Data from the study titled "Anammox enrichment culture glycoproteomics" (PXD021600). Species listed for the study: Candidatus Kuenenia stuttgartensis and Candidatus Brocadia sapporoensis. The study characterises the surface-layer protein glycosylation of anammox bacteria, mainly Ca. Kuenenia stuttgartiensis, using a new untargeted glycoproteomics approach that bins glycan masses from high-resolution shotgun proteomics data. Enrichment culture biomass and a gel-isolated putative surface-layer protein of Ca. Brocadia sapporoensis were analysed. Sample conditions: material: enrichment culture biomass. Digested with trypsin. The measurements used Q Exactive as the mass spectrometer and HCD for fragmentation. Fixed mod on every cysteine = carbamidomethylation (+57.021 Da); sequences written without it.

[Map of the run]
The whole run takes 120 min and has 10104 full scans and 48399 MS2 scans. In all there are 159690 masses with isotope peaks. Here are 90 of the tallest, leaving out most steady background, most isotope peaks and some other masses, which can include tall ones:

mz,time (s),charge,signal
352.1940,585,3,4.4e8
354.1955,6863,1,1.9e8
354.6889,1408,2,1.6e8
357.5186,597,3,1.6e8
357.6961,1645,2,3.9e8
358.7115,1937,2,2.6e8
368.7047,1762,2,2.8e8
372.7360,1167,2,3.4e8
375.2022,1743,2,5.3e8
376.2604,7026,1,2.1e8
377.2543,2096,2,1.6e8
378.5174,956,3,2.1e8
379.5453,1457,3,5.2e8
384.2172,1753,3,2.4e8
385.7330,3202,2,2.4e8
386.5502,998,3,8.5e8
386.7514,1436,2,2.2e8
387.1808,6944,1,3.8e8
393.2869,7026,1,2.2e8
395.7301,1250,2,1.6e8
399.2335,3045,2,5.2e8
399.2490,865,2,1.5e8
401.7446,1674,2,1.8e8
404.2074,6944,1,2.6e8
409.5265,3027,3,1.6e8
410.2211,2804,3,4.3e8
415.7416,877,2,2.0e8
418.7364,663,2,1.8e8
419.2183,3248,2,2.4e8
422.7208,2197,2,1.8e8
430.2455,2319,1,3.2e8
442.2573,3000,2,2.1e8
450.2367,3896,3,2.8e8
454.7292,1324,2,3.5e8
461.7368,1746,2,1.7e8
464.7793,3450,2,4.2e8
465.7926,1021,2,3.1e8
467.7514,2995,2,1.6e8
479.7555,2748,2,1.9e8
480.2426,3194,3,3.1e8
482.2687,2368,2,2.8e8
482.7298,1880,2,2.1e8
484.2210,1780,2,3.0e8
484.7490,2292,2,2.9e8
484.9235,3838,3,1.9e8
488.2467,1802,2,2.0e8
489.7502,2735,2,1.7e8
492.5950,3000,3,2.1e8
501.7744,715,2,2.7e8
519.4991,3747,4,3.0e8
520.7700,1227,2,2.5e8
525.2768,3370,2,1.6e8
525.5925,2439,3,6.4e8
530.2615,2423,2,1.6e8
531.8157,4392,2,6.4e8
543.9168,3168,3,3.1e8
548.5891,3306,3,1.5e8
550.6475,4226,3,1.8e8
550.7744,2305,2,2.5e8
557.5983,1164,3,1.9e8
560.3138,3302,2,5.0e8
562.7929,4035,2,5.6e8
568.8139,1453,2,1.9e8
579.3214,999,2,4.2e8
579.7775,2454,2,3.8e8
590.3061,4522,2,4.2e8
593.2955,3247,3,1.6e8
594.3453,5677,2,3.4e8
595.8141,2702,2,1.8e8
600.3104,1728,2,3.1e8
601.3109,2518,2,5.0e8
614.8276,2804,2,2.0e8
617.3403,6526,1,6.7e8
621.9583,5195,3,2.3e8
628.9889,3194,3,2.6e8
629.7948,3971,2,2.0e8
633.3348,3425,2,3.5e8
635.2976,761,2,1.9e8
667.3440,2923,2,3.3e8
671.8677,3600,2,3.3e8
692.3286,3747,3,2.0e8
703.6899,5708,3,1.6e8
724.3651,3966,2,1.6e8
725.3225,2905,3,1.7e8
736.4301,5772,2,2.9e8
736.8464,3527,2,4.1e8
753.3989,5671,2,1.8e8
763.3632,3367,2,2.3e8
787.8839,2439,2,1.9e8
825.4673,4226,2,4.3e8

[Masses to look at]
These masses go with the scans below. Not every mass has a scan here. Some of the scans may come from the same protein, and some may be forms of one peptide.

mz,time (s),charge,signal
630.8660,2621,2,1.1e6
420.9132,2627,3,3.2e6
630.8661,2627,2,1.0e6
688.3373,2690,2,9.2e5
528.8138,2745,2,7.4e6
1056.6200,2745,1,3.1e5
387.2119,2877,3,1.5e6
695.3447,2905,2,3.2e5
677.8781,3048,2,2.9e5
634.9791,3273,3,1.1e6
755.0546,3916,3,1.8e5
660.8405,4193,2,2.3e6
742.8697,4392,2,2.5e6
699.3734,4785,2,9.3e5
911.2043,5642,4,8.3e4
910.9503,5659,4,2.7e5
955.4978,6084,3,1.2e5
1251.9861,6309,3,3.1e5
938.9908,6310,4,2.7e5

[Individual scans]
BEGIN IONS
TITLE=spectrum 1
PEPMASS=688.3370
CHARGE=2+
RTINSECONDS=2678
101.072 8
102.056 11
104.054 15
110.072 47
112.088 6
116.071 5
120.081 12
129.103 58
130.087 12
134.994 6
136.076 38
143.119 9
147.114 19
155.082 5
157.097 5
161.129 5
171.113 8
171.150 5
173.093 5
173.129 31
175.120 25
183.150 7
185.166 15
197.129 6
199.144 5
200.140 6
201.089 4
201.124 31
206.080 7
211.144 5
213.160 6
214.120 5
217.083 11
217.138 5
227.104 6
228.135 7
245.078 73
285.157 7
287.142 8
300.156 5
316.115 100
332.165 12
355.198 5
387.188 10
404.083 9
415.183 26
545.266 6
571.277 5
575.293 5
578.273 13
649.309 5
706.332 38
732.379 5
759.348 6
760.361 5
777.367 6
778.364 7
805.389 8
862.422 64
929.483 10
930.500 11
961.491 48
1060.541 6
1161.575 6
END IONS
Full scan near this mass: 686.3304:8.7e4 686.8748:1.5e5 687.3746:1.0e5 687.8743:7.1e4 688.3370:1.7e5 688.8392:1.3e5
Rank 1: DEAVVGVGAGQMSR
Confidence: high
What each peak is:
b3 316.12
b2 245.08
y9 862.42
VG-CO internal 129.10
y10 961.49
y7 706.33
b4 415.18
y1 175.12
immonium M 104.05
y5 578.27
immonium E 102.06
a2 217.08
a4 387.19
AV-CO internal 143.12
immonium Q 101.07
AV internal 171.11
VGA internal 228.14
GVGA internal 285.16
immonium R-NH3 112.09
y6 649.31
b6 571.28
VV-CO internal 171.15
VG internal 157.10
EA-CO internal 173.09
VV internal 199.14
EAV internal 300.16
GVG internal 214.12
EA internal 201.09

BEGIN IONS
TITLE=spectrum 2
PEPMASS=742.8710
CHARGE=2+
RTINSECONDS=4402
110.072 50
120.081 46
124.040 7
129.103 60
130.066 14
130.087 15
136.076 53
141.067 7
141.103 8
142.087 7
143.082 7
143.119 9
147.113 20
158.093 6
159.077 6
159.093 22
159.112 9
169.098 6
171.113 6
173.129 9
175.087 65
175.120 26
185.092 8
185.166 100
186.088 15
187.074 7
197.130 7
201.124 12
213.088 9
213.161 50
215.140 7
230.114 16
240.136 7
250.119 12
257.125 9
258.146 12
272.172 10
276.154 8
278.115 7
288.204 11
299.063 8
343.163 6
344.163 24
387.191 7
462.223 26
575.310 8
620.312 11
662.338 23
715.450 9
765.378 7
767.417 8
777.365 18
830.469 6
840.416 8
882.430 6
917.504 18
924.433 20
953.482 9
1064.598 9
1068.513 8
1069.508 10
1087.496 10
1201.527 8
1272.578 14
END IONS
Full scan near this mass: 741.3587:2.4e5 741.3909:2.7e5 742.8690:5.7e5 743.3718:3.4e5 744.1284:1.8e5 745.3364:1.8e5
Rank 1: VIANYFDSLGEEK
Confidence: high
What each peak is:
a2 185.17
y1-H2O 129.10
immonium Y 136.08
b2 213.16
immonium F 120.08
y4 462.22
y6 662.34
y1 147.11
y8 924.43
y7 777.37
y1-NH3 130.09
AN internal 186.09
y11 1272.58
SL internal 201.12
y2-H2O 258.15
NY-CO internal 250.12
y9 1087.50
SL-CO internal 173.13
LG-CO internal 143.12
y5 575.31
y2 276.15
NY internal 278.12
GE internal 187.07
y3-H2O 387.19
GE-CO internal 159.08
LG internal 171.11
AN-CO internal 158.09

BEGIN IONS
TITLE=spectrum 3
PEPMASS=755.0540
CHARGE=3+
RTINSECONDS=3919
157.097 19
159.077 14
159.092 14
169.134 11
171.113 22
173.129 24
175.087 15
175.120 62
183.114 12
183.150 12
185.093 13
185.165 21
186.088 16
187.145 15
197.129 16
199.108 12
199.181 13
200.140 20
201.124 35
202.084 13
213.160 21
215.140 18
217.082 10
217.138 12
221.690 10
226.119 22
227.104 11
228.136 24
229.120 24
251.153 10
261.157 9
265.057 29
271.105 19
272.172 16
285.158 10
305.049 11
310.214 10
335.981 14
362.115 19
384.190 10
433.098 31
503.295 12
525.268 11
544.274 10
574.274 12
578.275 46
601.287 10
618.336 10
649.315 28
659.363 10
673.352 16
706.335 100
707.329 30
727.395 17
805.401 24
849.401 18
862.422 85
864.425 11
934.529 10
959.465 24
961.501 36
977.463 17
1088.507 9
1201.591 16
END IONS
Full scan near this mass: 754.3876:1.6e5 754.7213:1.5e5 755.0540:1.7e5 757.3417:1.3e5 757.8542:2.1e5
Rank 1: SNCIVLAKDEAVVGVGAGQMSR picked at isotope +2
Confidence: high
What each peak is:
y7 706.34
y9 862.42
y1 175.12
y5 578.28
y10 961.50
y6 649.32
VGA internal 228.14
y8 805.40
b3 362.12
GAG internal 186.09
b11 1201.59
b2 202.08
b5 574.27
GVGA internal 285.16

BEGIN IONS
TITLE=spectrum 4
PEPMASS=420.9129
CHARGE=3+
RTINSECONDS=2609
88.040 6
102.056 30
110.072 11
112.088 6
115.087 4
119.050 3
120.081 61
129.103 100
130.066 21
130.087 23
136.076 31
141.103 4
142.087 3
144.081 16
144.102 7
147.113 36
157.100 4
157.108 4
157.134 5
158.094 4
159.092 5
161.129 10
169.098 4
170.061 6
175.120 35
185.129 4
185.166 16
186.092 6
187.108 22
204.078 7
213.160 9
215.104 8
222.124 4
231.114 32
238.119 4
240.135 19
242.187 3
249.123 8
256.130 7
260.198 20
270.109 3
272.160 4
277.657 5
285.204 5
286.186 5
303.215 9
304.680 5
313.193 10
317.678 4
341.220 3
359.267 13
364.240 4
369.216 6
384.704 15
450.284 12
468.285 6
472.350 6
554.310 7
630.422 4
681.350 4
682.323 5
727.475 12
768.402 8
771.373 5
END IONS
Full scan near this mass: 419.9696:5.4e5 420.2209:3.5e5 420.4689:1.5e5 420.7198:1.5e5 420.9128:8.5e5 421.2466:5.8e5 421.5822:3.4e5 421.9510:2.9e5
Rank 1: EFEKPSAIVIK
Confidence: high
What each peak is:
y1-H2O 129.10
immonium F 120.08
y1 147.11
a1 102.06
y1-NH3 130.09
y2 260.20
y3 359.27
y7 727.48
a2 249.12
PSA internal 256.13
PSAIV internal 468.29
y4 472.35
PSAI internal 369.22
b7-H2O 771.37
y6 630.42
y7(2+) 364.24
PSA-H2O internal 238.12
SAI internal 272.16
y2-H2O 242.19

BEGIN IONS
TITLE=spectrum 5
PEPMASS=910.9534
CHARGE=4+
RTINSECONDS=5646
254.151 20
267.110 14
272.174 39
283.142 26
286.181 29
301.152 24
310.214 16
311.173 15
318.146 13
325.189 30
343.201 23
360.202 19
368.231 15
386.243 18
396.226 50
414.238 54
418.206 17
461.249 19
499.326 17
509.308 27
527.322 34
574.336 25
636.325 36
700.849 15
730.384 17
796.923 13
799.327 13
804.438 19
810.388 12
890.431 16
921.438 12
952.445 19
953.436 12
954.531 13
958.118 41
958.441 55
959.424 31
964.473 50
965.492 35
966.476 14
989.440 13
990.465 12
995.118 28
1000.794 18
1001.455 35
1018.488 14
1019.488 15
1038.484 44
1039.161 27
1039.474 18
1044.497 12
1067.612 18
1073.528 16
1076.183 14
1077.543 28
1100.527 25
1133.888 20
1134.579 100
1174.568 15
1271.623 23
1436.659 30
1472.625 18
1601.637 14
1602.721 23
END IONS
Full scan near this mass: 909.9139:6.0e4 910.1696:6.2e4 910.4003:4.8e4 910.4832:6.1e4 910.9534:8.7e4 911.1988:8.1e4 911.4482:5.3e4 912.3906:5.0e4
Rank 1: AGITAIIQPGGSNRDDESIAASDEHGICMVLTGQR picked at isotope +1
Confidence: fairly high
What each peak is:
y10 1134.58
b5 414.24
y8 964.47
b5-H2O 396.23
y29(3+) 1038.48
y27(3+) 958.12
y11(2+) 636.33
b6 527.32
b4-H2O 325.19
y27(2+) 1436.66
y9 1077.54
b6-H2O 509.31
QPG internal 283.14
y5 574.34
b4 343.20
y14 1602.72
y11 1271.62
y7 804.44
y4 461.25
y3 360.20
a5 386.24
y28(3+) 1000.79
a6 499.33
y12(2+) 700.85
y30(3+) 1076.18
EH internal 267.11

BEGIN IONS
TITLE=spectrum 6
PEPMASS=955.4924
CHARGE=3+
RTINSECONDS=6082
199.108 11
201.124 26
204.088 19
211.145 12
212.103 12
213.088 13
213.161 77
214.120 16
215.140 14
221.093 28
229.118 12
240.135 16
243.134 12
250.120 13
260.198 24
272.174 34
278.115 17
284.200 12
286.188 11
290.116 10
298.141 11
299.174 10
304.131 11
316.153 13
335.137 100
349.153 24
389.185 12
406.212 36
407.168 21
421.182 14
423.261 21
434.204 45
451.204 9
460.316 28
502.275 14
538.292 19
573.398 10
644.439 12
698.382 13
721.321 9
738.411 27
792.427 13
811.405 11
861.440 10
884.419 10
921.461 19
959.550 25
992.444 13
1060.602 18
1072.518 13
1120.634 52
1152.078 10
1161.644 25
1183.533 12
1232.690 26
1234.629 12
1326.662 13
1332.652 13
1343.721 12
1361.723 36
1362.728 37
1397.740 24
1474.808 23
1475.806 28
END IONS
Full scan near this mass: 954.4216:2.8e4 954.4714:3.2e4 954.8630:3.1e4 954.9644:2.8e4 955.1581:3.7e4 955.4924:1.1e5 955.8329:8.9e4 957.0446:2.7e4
Rank 1: VIANYFDSLGEEKGGYPTALSLDYIK picked at isotope +1
Confidence: fairly high
What each peak is:
b2 213.16
y10 1120.63
KGGY internal 406.21
y6 738.41
ANY internal 349.15
y2 260.20
y13 1397.74
y3 423.26
y4 538.29
GGY internal 278.12
DSL internal 316.15
b3 284.20
DSL-H2O internal 298.14
IAN internal 299.17
y21(2+) 1152.08

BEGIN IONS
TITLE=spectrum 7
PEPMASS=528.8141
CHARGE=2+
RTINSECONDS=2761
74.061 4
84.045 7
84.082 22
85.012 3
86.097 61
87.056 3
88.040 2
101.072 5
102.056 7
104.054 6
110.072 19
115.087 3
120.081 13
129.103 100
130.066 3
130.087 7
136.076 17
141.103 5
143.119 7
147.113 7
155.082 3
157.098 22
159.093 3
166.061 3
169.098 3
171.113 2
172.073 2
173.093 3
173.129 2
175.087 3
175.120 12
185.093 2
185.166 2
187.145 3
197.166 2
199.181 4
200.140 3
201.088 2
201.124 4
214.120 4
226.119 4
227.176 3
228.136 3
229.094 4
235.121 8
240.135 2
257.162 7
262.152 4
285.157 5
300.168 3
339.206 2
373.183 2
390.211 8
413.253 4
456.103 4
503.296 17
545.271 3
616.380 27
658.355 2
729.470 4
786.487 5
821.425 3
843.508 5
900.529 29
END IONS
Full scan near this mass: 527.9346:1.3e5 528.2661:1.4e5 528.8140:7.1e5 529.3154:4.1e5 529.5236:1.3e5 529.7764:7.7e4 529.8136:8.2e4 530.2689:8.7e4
Rank 1: GVGGGILLQSR
Confidence: high
What each peak is:
a2 129.10
immonium L/I 86.10
y9 900.53
y5 616.38
b2 157.10
y4 503.30
y1 175.12
y3 390.21
immonium Q-NH3 84.05
GI-CO internal 143.12
y8 843.51
GGGI internal 285.16
immonium Q 101.07
y7 786.49
y2 262.15
y8-H2O(2+) 413.25
IL-CO internal 199.18
y6 729.47
b3 214.12
IL internal 227.18
GGI internal 228.14
GGG internal 172.07
y3-NH3 373.18
GI internal 171.11

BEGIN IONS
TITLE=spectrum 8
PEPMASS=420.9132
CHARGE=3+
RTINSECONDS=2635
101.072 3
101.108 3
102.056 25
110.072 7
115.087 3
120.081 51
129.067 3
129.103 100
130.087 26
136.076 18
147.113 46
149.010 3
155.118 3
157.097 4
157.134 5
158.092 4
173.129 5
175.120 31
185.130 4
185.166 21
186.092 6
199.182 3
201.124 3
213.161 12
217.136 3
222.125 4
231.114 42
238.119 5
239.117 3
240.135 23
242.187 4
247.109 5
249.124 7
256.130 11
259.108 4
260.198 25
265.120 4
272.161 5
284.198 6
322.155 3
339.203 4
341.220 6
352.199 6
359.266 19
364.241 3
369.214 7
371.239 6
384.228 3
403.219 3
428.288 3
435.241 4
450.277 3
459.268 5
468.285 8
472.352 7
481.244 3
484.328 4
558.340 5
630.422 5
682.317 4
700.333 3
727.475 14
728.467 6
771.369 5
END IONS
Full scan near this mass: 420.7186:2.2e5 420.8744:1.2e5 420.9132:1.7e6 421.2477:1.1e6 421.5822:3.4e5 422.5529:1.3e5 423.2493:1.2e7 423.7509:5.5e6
Same precursor as scan 4 and at about the same time. Shared peaks include scan 4's y1, y2, y3, y4, y6, y7 and y7(2+).
Rank 1: EFEKPSAIVIK
Confidence: high
What each peak is:
y1-H2O 129.10
immonium F 120.08
y1 147.11
y1-NH3 130.09
a1 102.06
y2 260.20
y3 359.27
y7 727.48
PSA internal 256.13
PSAIV internal 468.29
PSAI internal 369.21
a2 249.12
y4 472.35
AIV internal 284.20
y6 630.42
b7-H2O 771.37
SAI internal 272.16
PSA-H2O internal 238.12
b2-H2O 259.11
y2-H2O 242.19
y7(2+) 364.24
KPSA internal 384.23
b6-H2O 700.33
y8(2+) 428.29
immonium K 101.11

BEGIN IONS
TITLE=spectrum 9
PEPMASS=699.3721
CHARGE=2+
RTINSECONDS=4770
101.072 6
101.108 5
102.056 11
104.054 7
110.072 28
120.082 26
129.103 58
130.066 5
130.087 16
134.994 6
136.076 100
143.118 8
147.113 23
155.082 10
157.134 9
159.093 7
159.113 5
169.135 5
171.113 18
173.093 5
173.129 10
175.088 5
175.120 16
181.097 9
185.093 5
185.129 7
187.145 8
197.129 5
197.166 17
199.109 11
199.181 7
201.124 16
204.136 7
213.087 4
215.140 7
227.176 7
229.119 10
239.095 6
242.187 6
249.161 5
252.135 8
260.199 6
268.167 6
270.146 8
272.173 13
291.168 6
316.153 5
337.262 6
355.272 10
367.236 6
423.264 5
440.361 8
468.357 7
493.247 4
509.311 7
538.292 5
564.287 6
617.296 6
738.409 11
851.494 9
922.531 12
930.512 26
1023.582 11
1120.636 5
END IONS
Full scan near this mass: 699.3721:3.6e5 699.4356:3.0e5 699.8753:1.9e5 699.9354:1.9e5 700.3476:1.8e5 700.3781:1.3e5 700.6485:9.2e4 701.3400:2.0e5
Rank 1: GGYPTALSLDYIK
Confidence: high
What each peak is:
immonium Y 136.08
y1-H2O 129.10
y1 147.11
y1-NH3 130.09
y8 922.53
y6 738.41
y9 1023.58
y7 851.49
PTA internal 270.15
PTA-H2O internal 252.14
y2 260.20
y3 423.26
y10 1120.64
y4 538.29
immonium K 101.11
SLD internal 316.15
Likely interfering peptide: KLIIPGLVAAMSGK [z=2] - y2 204.14, b2 242.19, y3 291.17, b3 355.27, b4 468.36, y5 493.25, y6 564.29, y10 930.51

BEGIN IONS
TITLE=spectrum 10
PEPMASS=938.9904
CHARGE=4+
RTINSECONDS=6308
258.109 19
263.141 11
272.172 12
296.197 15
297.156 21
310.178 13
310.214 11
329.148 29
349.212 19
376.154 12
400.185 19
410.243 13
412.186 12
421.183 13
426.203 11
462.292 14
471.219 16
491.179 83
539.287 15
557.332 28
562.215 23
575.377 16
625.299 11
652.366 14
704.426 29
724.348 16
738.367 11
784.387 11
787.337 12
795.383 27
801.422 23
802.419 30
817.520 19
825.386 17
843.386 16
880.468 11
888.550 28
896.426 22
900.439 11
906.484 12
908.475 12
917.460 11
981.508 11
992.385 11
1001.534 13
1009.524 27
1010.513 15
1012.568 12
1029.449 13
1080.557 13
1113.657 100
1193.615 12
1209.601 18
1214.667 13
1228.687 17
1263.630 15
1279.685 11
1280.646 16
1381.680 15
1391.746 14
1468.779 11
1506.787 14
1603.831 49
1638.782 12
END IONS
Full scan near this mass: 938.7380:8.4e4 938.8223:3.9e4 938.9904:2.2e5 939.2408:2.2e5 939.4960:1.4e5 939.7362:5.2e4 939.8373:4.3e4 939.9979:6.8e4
Rank 1: NVDAATAEAITGPGHFVEAIIAPDYDPQAIEILTTK picked at isotope +1
Confidence: fairly high
What each peak is:
y10 1113.66
PDYD internal 491.18
y14 1603.83
y14(2+) 802.42
y6 704.43
b3 329.15
y10(2+) 557.33
y8 888.55
PQA internal 297.16
y3 349.21
DAA internal 258.11
y7 817.52
b4 400.19
b9-H2O 825.39
y11 1228.69
y5 575.38
b9 843.39
b5 471.22
PQAIE internal 539.29
y4 462.29
PQAIEI internal 652.37
y13 1506.79
y12 1391.75
PQAI internal 410.24
PDY internal 376.15
DPQA internal 412.19
b19-H2O(2+) 917.46
b7-H2O 625.30

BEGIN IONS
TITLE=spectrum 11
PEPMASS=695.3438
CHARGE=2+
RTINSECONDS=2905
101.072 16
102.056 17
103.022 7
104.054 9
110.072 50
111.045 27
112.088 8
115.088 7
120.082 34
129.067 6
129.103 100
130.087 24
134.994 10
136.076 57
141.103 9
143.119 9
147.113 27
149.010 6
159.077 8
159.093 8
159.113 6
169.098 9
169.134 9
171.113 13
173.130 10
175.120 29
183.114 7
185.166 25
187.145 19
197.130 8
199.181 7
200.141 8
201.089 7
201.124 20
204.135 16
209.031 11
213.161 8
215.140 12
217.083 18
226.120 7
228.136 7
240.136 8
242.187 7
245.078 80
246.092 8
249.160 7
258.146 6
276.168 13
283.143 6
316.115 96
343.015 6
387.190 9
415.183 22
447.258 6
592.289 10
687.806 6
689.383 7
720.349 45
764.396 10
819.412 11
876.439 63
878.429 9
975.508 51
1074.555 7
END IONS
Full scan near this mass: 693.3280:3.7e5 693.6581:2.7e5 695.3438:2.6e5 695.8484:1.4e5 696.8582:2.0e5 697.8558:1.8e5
Rank 1: DEAVVGVGAGQMSR[+14.0157]
Confidence: low
What each peak is:
b3 316.12
b2 245.08
y9 876.44
y10 975.51
y7 720.35
b4 415.18
a2 217.08
immonium E 102.06
immonium Q 101.07
y2 276.17
y8 819.41
y5 592.29
a4 387.19
immonium M 104.05
VGA internal 228.14

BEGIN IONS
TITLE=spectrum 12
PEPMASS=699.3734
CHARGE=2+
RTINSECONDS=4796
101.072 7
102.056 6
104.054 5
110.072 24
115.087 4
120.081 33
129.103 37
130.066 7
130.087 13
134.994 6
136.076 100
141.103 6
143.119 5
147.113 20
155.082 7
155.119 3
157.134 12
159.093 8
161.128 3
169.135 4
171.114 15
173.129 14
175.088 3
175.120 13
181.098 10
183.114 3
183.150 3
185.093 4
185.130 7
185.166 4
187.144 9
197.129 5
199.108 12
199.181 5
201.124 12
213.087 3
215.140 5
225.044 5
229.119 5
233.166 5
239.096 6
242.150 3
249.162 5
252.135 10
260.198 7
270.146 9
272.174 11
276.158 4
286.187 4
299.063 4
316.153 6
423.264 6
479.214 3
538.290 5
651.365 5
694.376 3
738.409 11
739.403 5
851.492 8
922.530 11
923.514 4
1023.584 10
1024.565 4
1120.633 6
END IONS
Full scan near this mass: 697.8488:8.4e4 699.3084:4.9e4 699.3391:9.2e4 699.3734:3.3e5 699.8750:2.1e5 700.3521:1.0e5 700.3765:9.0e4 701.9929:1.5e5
Same precursor as scan 9 and at about the same time. Shared peaks include scan 9's y2, y3, y4, y6, y7, y8, y9 and y10.
Rank 1: GGYPTALSLDYIK
Confidence: high
What each peak is:
immonium Y 136.08
y1-H2O 129.10
y1 147.11
y1-NH3 130.09
y6 738.41
y8 922.53
y9 1023.58
PTA-H2O internal 252.14
PTA internal 270.15
y7 851.49
y2 260.20
y10 1120.63
y3 423.26
SLD internal 316.15
y4 538.29
SLDY internal 479.21

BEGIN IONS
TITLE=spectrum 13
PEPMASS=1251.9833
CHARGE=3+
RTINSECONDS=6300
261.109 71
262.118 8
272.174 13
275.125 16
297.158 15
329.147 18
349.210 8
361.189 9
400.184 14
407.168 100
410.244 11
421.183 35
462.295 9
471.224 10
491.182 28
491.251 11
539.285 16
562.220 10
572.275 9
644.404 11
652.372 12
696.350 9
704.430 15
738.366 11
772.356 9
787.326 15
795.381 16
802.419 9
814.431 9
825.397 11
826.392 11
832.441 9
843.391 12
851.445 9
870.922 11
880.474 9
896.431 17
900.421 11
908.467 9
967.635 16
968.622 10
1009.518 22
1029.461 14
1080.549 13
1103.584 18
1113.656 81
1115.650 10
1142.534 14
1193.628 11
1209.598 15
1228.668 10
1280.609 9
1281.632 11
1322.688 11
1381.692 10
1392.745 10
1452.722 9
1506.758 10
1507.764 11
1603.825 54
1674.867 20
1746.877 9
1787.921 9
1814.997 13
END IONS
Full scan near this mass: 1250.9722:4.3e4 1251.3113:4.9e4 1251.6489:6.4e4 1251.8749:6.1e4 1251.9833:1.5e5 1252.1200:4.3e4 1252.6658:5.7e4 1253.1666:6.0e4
Rank 1: NVDAATAEAITGPGHFVEAIIAPDYDPQAIEILTTK picked at isotope +2
Confidence: fairly high
What each peak is:
y10 1113.66
y14 1603.83
PDYD internal 491.18
y15 1674.87
b3 329.15
PQAIE internal 539.29
y6 704.43
PQA internal 297.16
b4 400.18
b9 843.39
PQAIEI internal 652.37
PQAI internal 410.24
b17(2+) 826.39
y13 13C 1507.76
b5 471.22
y11 1228.67
y13 1506.76
b8 772.36
y16 1787.92
y4 462.30
b6 572.28
y14(2+) 802.42
y3 349.21

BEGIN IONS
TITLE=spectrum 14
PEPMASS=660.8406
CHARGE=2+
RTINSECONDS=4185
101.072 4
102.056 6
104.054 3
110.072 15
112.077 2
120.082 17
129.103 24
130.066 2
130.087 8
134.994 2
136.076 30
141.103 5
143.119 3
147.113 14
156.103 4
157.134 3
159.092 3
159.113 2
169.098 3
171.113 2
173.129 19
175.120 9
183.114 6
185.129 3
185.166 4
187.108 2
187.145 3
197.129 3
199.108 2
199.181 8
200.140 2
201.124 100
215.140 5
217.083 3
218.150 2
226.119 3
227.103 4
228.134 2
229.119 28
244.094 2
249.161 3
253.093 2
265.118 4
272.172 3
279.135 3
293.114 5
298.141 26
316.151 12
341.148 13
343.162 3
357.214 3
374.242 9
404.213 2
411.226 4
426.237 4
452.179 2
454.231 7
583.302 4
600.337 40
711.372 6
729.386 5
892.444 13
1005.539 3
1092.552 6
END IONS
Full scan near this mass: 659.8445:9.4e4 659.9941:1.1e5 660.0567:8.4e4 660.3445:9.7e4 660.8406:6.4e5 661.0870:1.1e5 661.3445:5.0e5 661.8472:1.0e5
Rank 1: DISLYEPENLK
Confidence: high
What each peak is:
a2 201.12
y5 600.34
immonium Y 136.08
b2 229.12
b3-H2O 298.14
y1-H2O 129.10
y1 147.11
PEN internal 341.15
y7 892.44
b3 316.15
y3 374.24
y1-NH3 130.09
PENL internal 454.23
y9 1092.55
y6-H2O 711.37
immonium E 102.06
YE internal 293.11
y6 729.39
YE-CO internal 265.12
EP internal 227.10
b4-H2O 411.23
y3-NH3 357.21
NL internal 228.13
EP-CO internal 199.11
EN internal 244.09
NL-CO internal 200.14

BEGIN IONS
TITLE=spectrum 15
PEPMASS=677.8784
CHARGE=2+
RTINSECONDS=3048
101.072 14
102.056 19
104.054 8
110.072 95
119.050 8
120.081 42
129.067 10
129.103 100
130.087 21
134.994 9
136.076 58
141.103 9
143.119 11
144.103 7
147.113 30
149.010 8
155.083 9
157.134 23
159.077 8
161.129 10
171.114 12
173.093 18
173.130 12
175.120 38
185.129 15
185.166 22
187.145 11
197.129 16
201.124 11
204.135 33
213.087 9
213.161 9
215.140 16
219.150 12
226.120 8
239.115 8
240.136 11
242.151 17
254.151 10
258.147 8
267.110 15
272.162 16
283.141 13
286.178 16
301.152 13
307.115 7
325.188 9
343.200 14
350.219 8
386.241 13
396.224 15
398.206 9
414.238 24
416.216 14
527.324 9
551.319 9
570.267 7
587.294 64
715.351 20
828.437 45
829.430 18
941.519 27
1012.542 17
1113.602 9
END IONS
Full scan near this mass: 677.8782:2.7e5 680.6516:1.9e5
Rank 1: AGITAIIQPGGSNR
Confidence: high
What each peak is:
y6 587.29
y8 828.44
y1 175.12
y9 941.52
b5 414.24
y7 715.35
b3 242.15
GIT internal 272.16
ITA internal 286.18
b5-H2O 396.22
b4 343.20
a2 101.07
QPG internal 283.14
a5 386.24
b2 129.07
GIT-H2O internal 254.15
b6 527.32
b4-H2O 325.19
y11 1113.60
y6-NH3 570.27

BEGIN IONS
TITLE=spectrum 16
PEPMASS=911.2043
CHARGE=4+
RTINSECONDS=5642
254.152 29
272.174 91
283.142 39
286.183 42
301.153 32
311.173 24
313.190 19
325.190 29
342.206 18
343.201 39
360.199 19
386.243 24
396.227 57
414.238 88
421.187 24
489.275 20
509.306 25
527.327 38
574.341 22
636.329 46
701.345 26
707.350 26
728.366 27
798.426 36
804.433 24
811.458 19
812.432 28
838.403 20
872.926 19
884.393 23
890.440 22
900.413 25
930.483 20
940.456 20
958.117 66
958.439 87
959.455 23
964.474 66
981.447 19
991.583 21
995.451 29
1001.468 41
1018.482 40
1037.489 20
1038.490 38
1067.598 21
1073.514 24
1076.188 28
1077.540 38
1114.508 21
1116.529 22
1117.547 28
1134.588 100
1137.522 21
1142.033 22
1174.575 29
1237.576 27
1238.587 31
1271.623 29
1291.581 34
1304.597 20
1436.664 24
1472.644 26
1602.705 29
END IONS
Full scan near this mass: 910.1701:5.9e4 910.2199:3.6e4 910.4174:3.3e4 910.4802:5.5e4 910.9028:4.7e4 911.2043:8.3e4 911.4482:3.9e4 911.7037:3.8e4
Rank 1: AGITAIIQPGGSNRDDESIAASDEHGICMVLTGQR picked at isotope +2
Confidence: fairly high
What each peak is:
y10 1134.59
b5 414.24
y27(3+) 958.12
y8 964.47
b5-H2O 396.23
y11(2+) 636.33
b4 343.20
QPG internal 283.14
y29(3+) 1038.49
y9 1077.54
b6 527.33
y14 1602.71
y11 1271.62
b4-H2O 325.19
y30(3+) 1076.19
y10-NH3 1117.55
b6-H2O 509.31
a5 386.24
y27(2+) 1436.66
y7 804.43
y5 574.34
y19(2+) 1037.49
y3 360.20
y16(2+) 872.93

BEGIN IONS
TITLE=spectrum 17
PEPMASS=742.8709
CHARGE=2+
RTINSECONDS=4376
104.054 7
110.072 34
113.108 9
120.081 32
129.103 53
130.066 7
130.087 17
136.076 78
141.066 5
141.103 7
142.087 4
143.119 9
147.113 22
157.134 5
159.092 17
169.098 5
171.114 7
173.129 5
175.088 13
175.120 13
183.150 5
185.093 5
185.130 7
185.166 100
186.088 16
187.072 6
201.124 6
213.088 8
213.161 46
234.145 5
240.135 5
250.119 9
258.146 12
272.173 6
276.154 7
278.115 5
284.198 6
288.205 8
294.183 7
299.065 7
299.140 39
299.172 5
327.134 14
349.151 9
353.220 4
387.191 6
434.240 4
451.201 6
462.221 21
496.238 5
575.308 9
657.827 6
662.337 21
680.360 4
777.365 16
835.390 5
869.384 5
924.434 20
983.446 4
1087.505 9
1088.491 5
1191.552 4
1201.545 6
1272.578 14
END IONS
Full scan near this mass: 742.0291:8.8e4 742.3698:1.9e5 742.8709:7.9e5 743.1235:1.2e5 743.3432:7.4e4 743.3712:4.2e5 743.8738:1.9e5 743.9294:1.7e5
The same precursor as scan 2 and at about the same time. Shared peaks include scan 2's y2, y4, y5, y6, y7, y8, y9 and y11.
Rank 1: VIANYFDSLGEEK
Confidence: high
What each peak is:
a2 185.17
immonium Y 136.08
y1-H2O 129.10
b2 213.16
immonium F 120.08
y1 147.11
y4 462.22
y6 662.34
y8 924.43
y1-NH3 130.09
AN internal 186.09
y7 777.37
y11 1272.58
y2-H2O 258.15
y9 1087.51
LG-CO internal 143.12
NY-CO internal 250.12
ANY internal 349.15
y5 575.31
y2 276.15
IA internal 185.13
LG internal 171.11
y3-H2O 387.19
y10 1201.55
GE internal 187.07
SL internal 201.12
b3 284.20
IA-CO internal 157.13
IAN internal 299.17
SL-CO internal 173.13
NY internal 278.12

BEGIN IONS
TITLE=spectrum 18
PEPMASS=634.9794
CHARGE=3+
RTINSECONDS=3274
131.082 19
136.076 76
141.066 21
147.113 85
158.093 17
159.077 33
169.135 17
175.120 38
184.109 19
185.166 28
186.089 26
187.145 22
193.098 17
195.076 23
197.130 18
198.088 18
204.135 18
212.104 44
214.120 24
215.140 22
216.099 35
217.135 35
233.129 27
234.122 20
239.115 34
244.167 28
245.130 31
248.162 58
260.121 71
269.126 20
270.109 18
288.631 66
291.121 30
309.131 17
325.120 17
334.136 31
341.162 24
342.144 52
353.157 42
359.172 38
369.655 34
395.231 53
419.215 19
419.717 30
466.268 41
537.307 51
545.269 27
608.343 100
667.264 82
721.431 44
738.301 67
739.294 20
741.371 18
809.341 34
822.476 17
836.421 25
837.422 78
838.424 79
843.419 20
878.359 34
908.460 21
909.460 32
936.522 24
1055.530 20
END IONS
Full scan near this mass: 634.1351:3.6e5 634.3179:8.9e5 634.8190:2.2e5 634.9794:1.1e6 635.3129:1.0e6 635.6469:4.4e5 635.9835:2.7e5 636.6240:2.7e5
Rank 1: HTNPCGAASANTLAAAFTK
Confidence: high
What each peak is:
y6 608.34
y1 147.11
b6 667.26
b7 738.30
y2 248.16
y3 395.23
y5 537.31
y7 721.43
b3 353.16
y4 466.27
b9-H2O 878.36
b7(2+) 369.66
b2 239.12
b8 809.34
b6(2+) 334.14
AAA internal 214.12
y9 936.52
y8 822.48

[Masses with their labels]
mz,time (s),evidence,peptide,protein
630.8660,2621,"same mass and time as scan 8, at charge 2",EFEKPSAIVIK,purH
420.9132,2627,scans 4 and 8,EFEKPSAIVIK,purH
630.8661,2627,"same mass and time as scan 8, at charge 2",EFEKPSAIVIK,purH
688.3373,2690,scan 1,DEAVVGVGAGQMSR,purH
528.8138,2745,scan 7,GVGGGILLQSR,purH
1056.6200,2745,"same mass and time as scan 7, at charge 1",GVGGGILLQSR,purH
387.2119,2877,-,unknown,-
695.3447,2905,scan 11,DEAVVGVGAGQMSR[+14.0157] (only a guess),"purH, if the peptide is right"
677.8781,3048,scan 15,AGITAIIQPGGSNR,purH
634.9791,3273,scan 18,HTNPCGAASANTLAAAFTK,purH
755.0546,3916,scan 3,SNCIVLAKDEAVVGVGAGQMSR picked at isotope +2,purH
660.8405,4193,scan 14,DISLYEPENLK,purH
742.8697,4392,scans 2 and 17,VIANYFDSLGEEK,purH
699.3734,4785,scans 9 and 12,GGYPTALSLDYIK,purH
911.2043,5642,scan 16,AGITAIIQPGGSNRDDESIAASDEHGICMVLTGQR picked at isotope +2,purH
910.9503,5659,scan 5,AGITAIIQPGGSNRDDESIAASDEHGICMVLTGQR picked at isotope +1,purH
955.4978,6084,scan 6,VIANYFDSLGEEKGGYPTALSLDYIK picked at isotope +1,purH
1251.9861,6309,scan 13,NVDAATAEAITGPGHFVEAIIAPDYDPQAIEILTTK picked at isotope +2,purH
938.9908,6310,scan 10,NVDAATAEAITGPGHFVEAIIAPDYDPQAIEILTTK picked at isotope +1,purH

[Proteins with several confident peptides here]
- Scans 1, 2, 3, 4, 5, 6, 7, 8, 9, 10, 12, 13, 14, 15, 16, 17 and 18: 12 peptides of Bifunctional purine biosynthesis protein PurH (purH, Q1Q2A3, Kuenenia stuttgartiensis). These scans cover residues 188-213, 268-297, 316-351, 380-401, 428-449 and 487-521 of its 525 residues. Scan 11 may belong here too.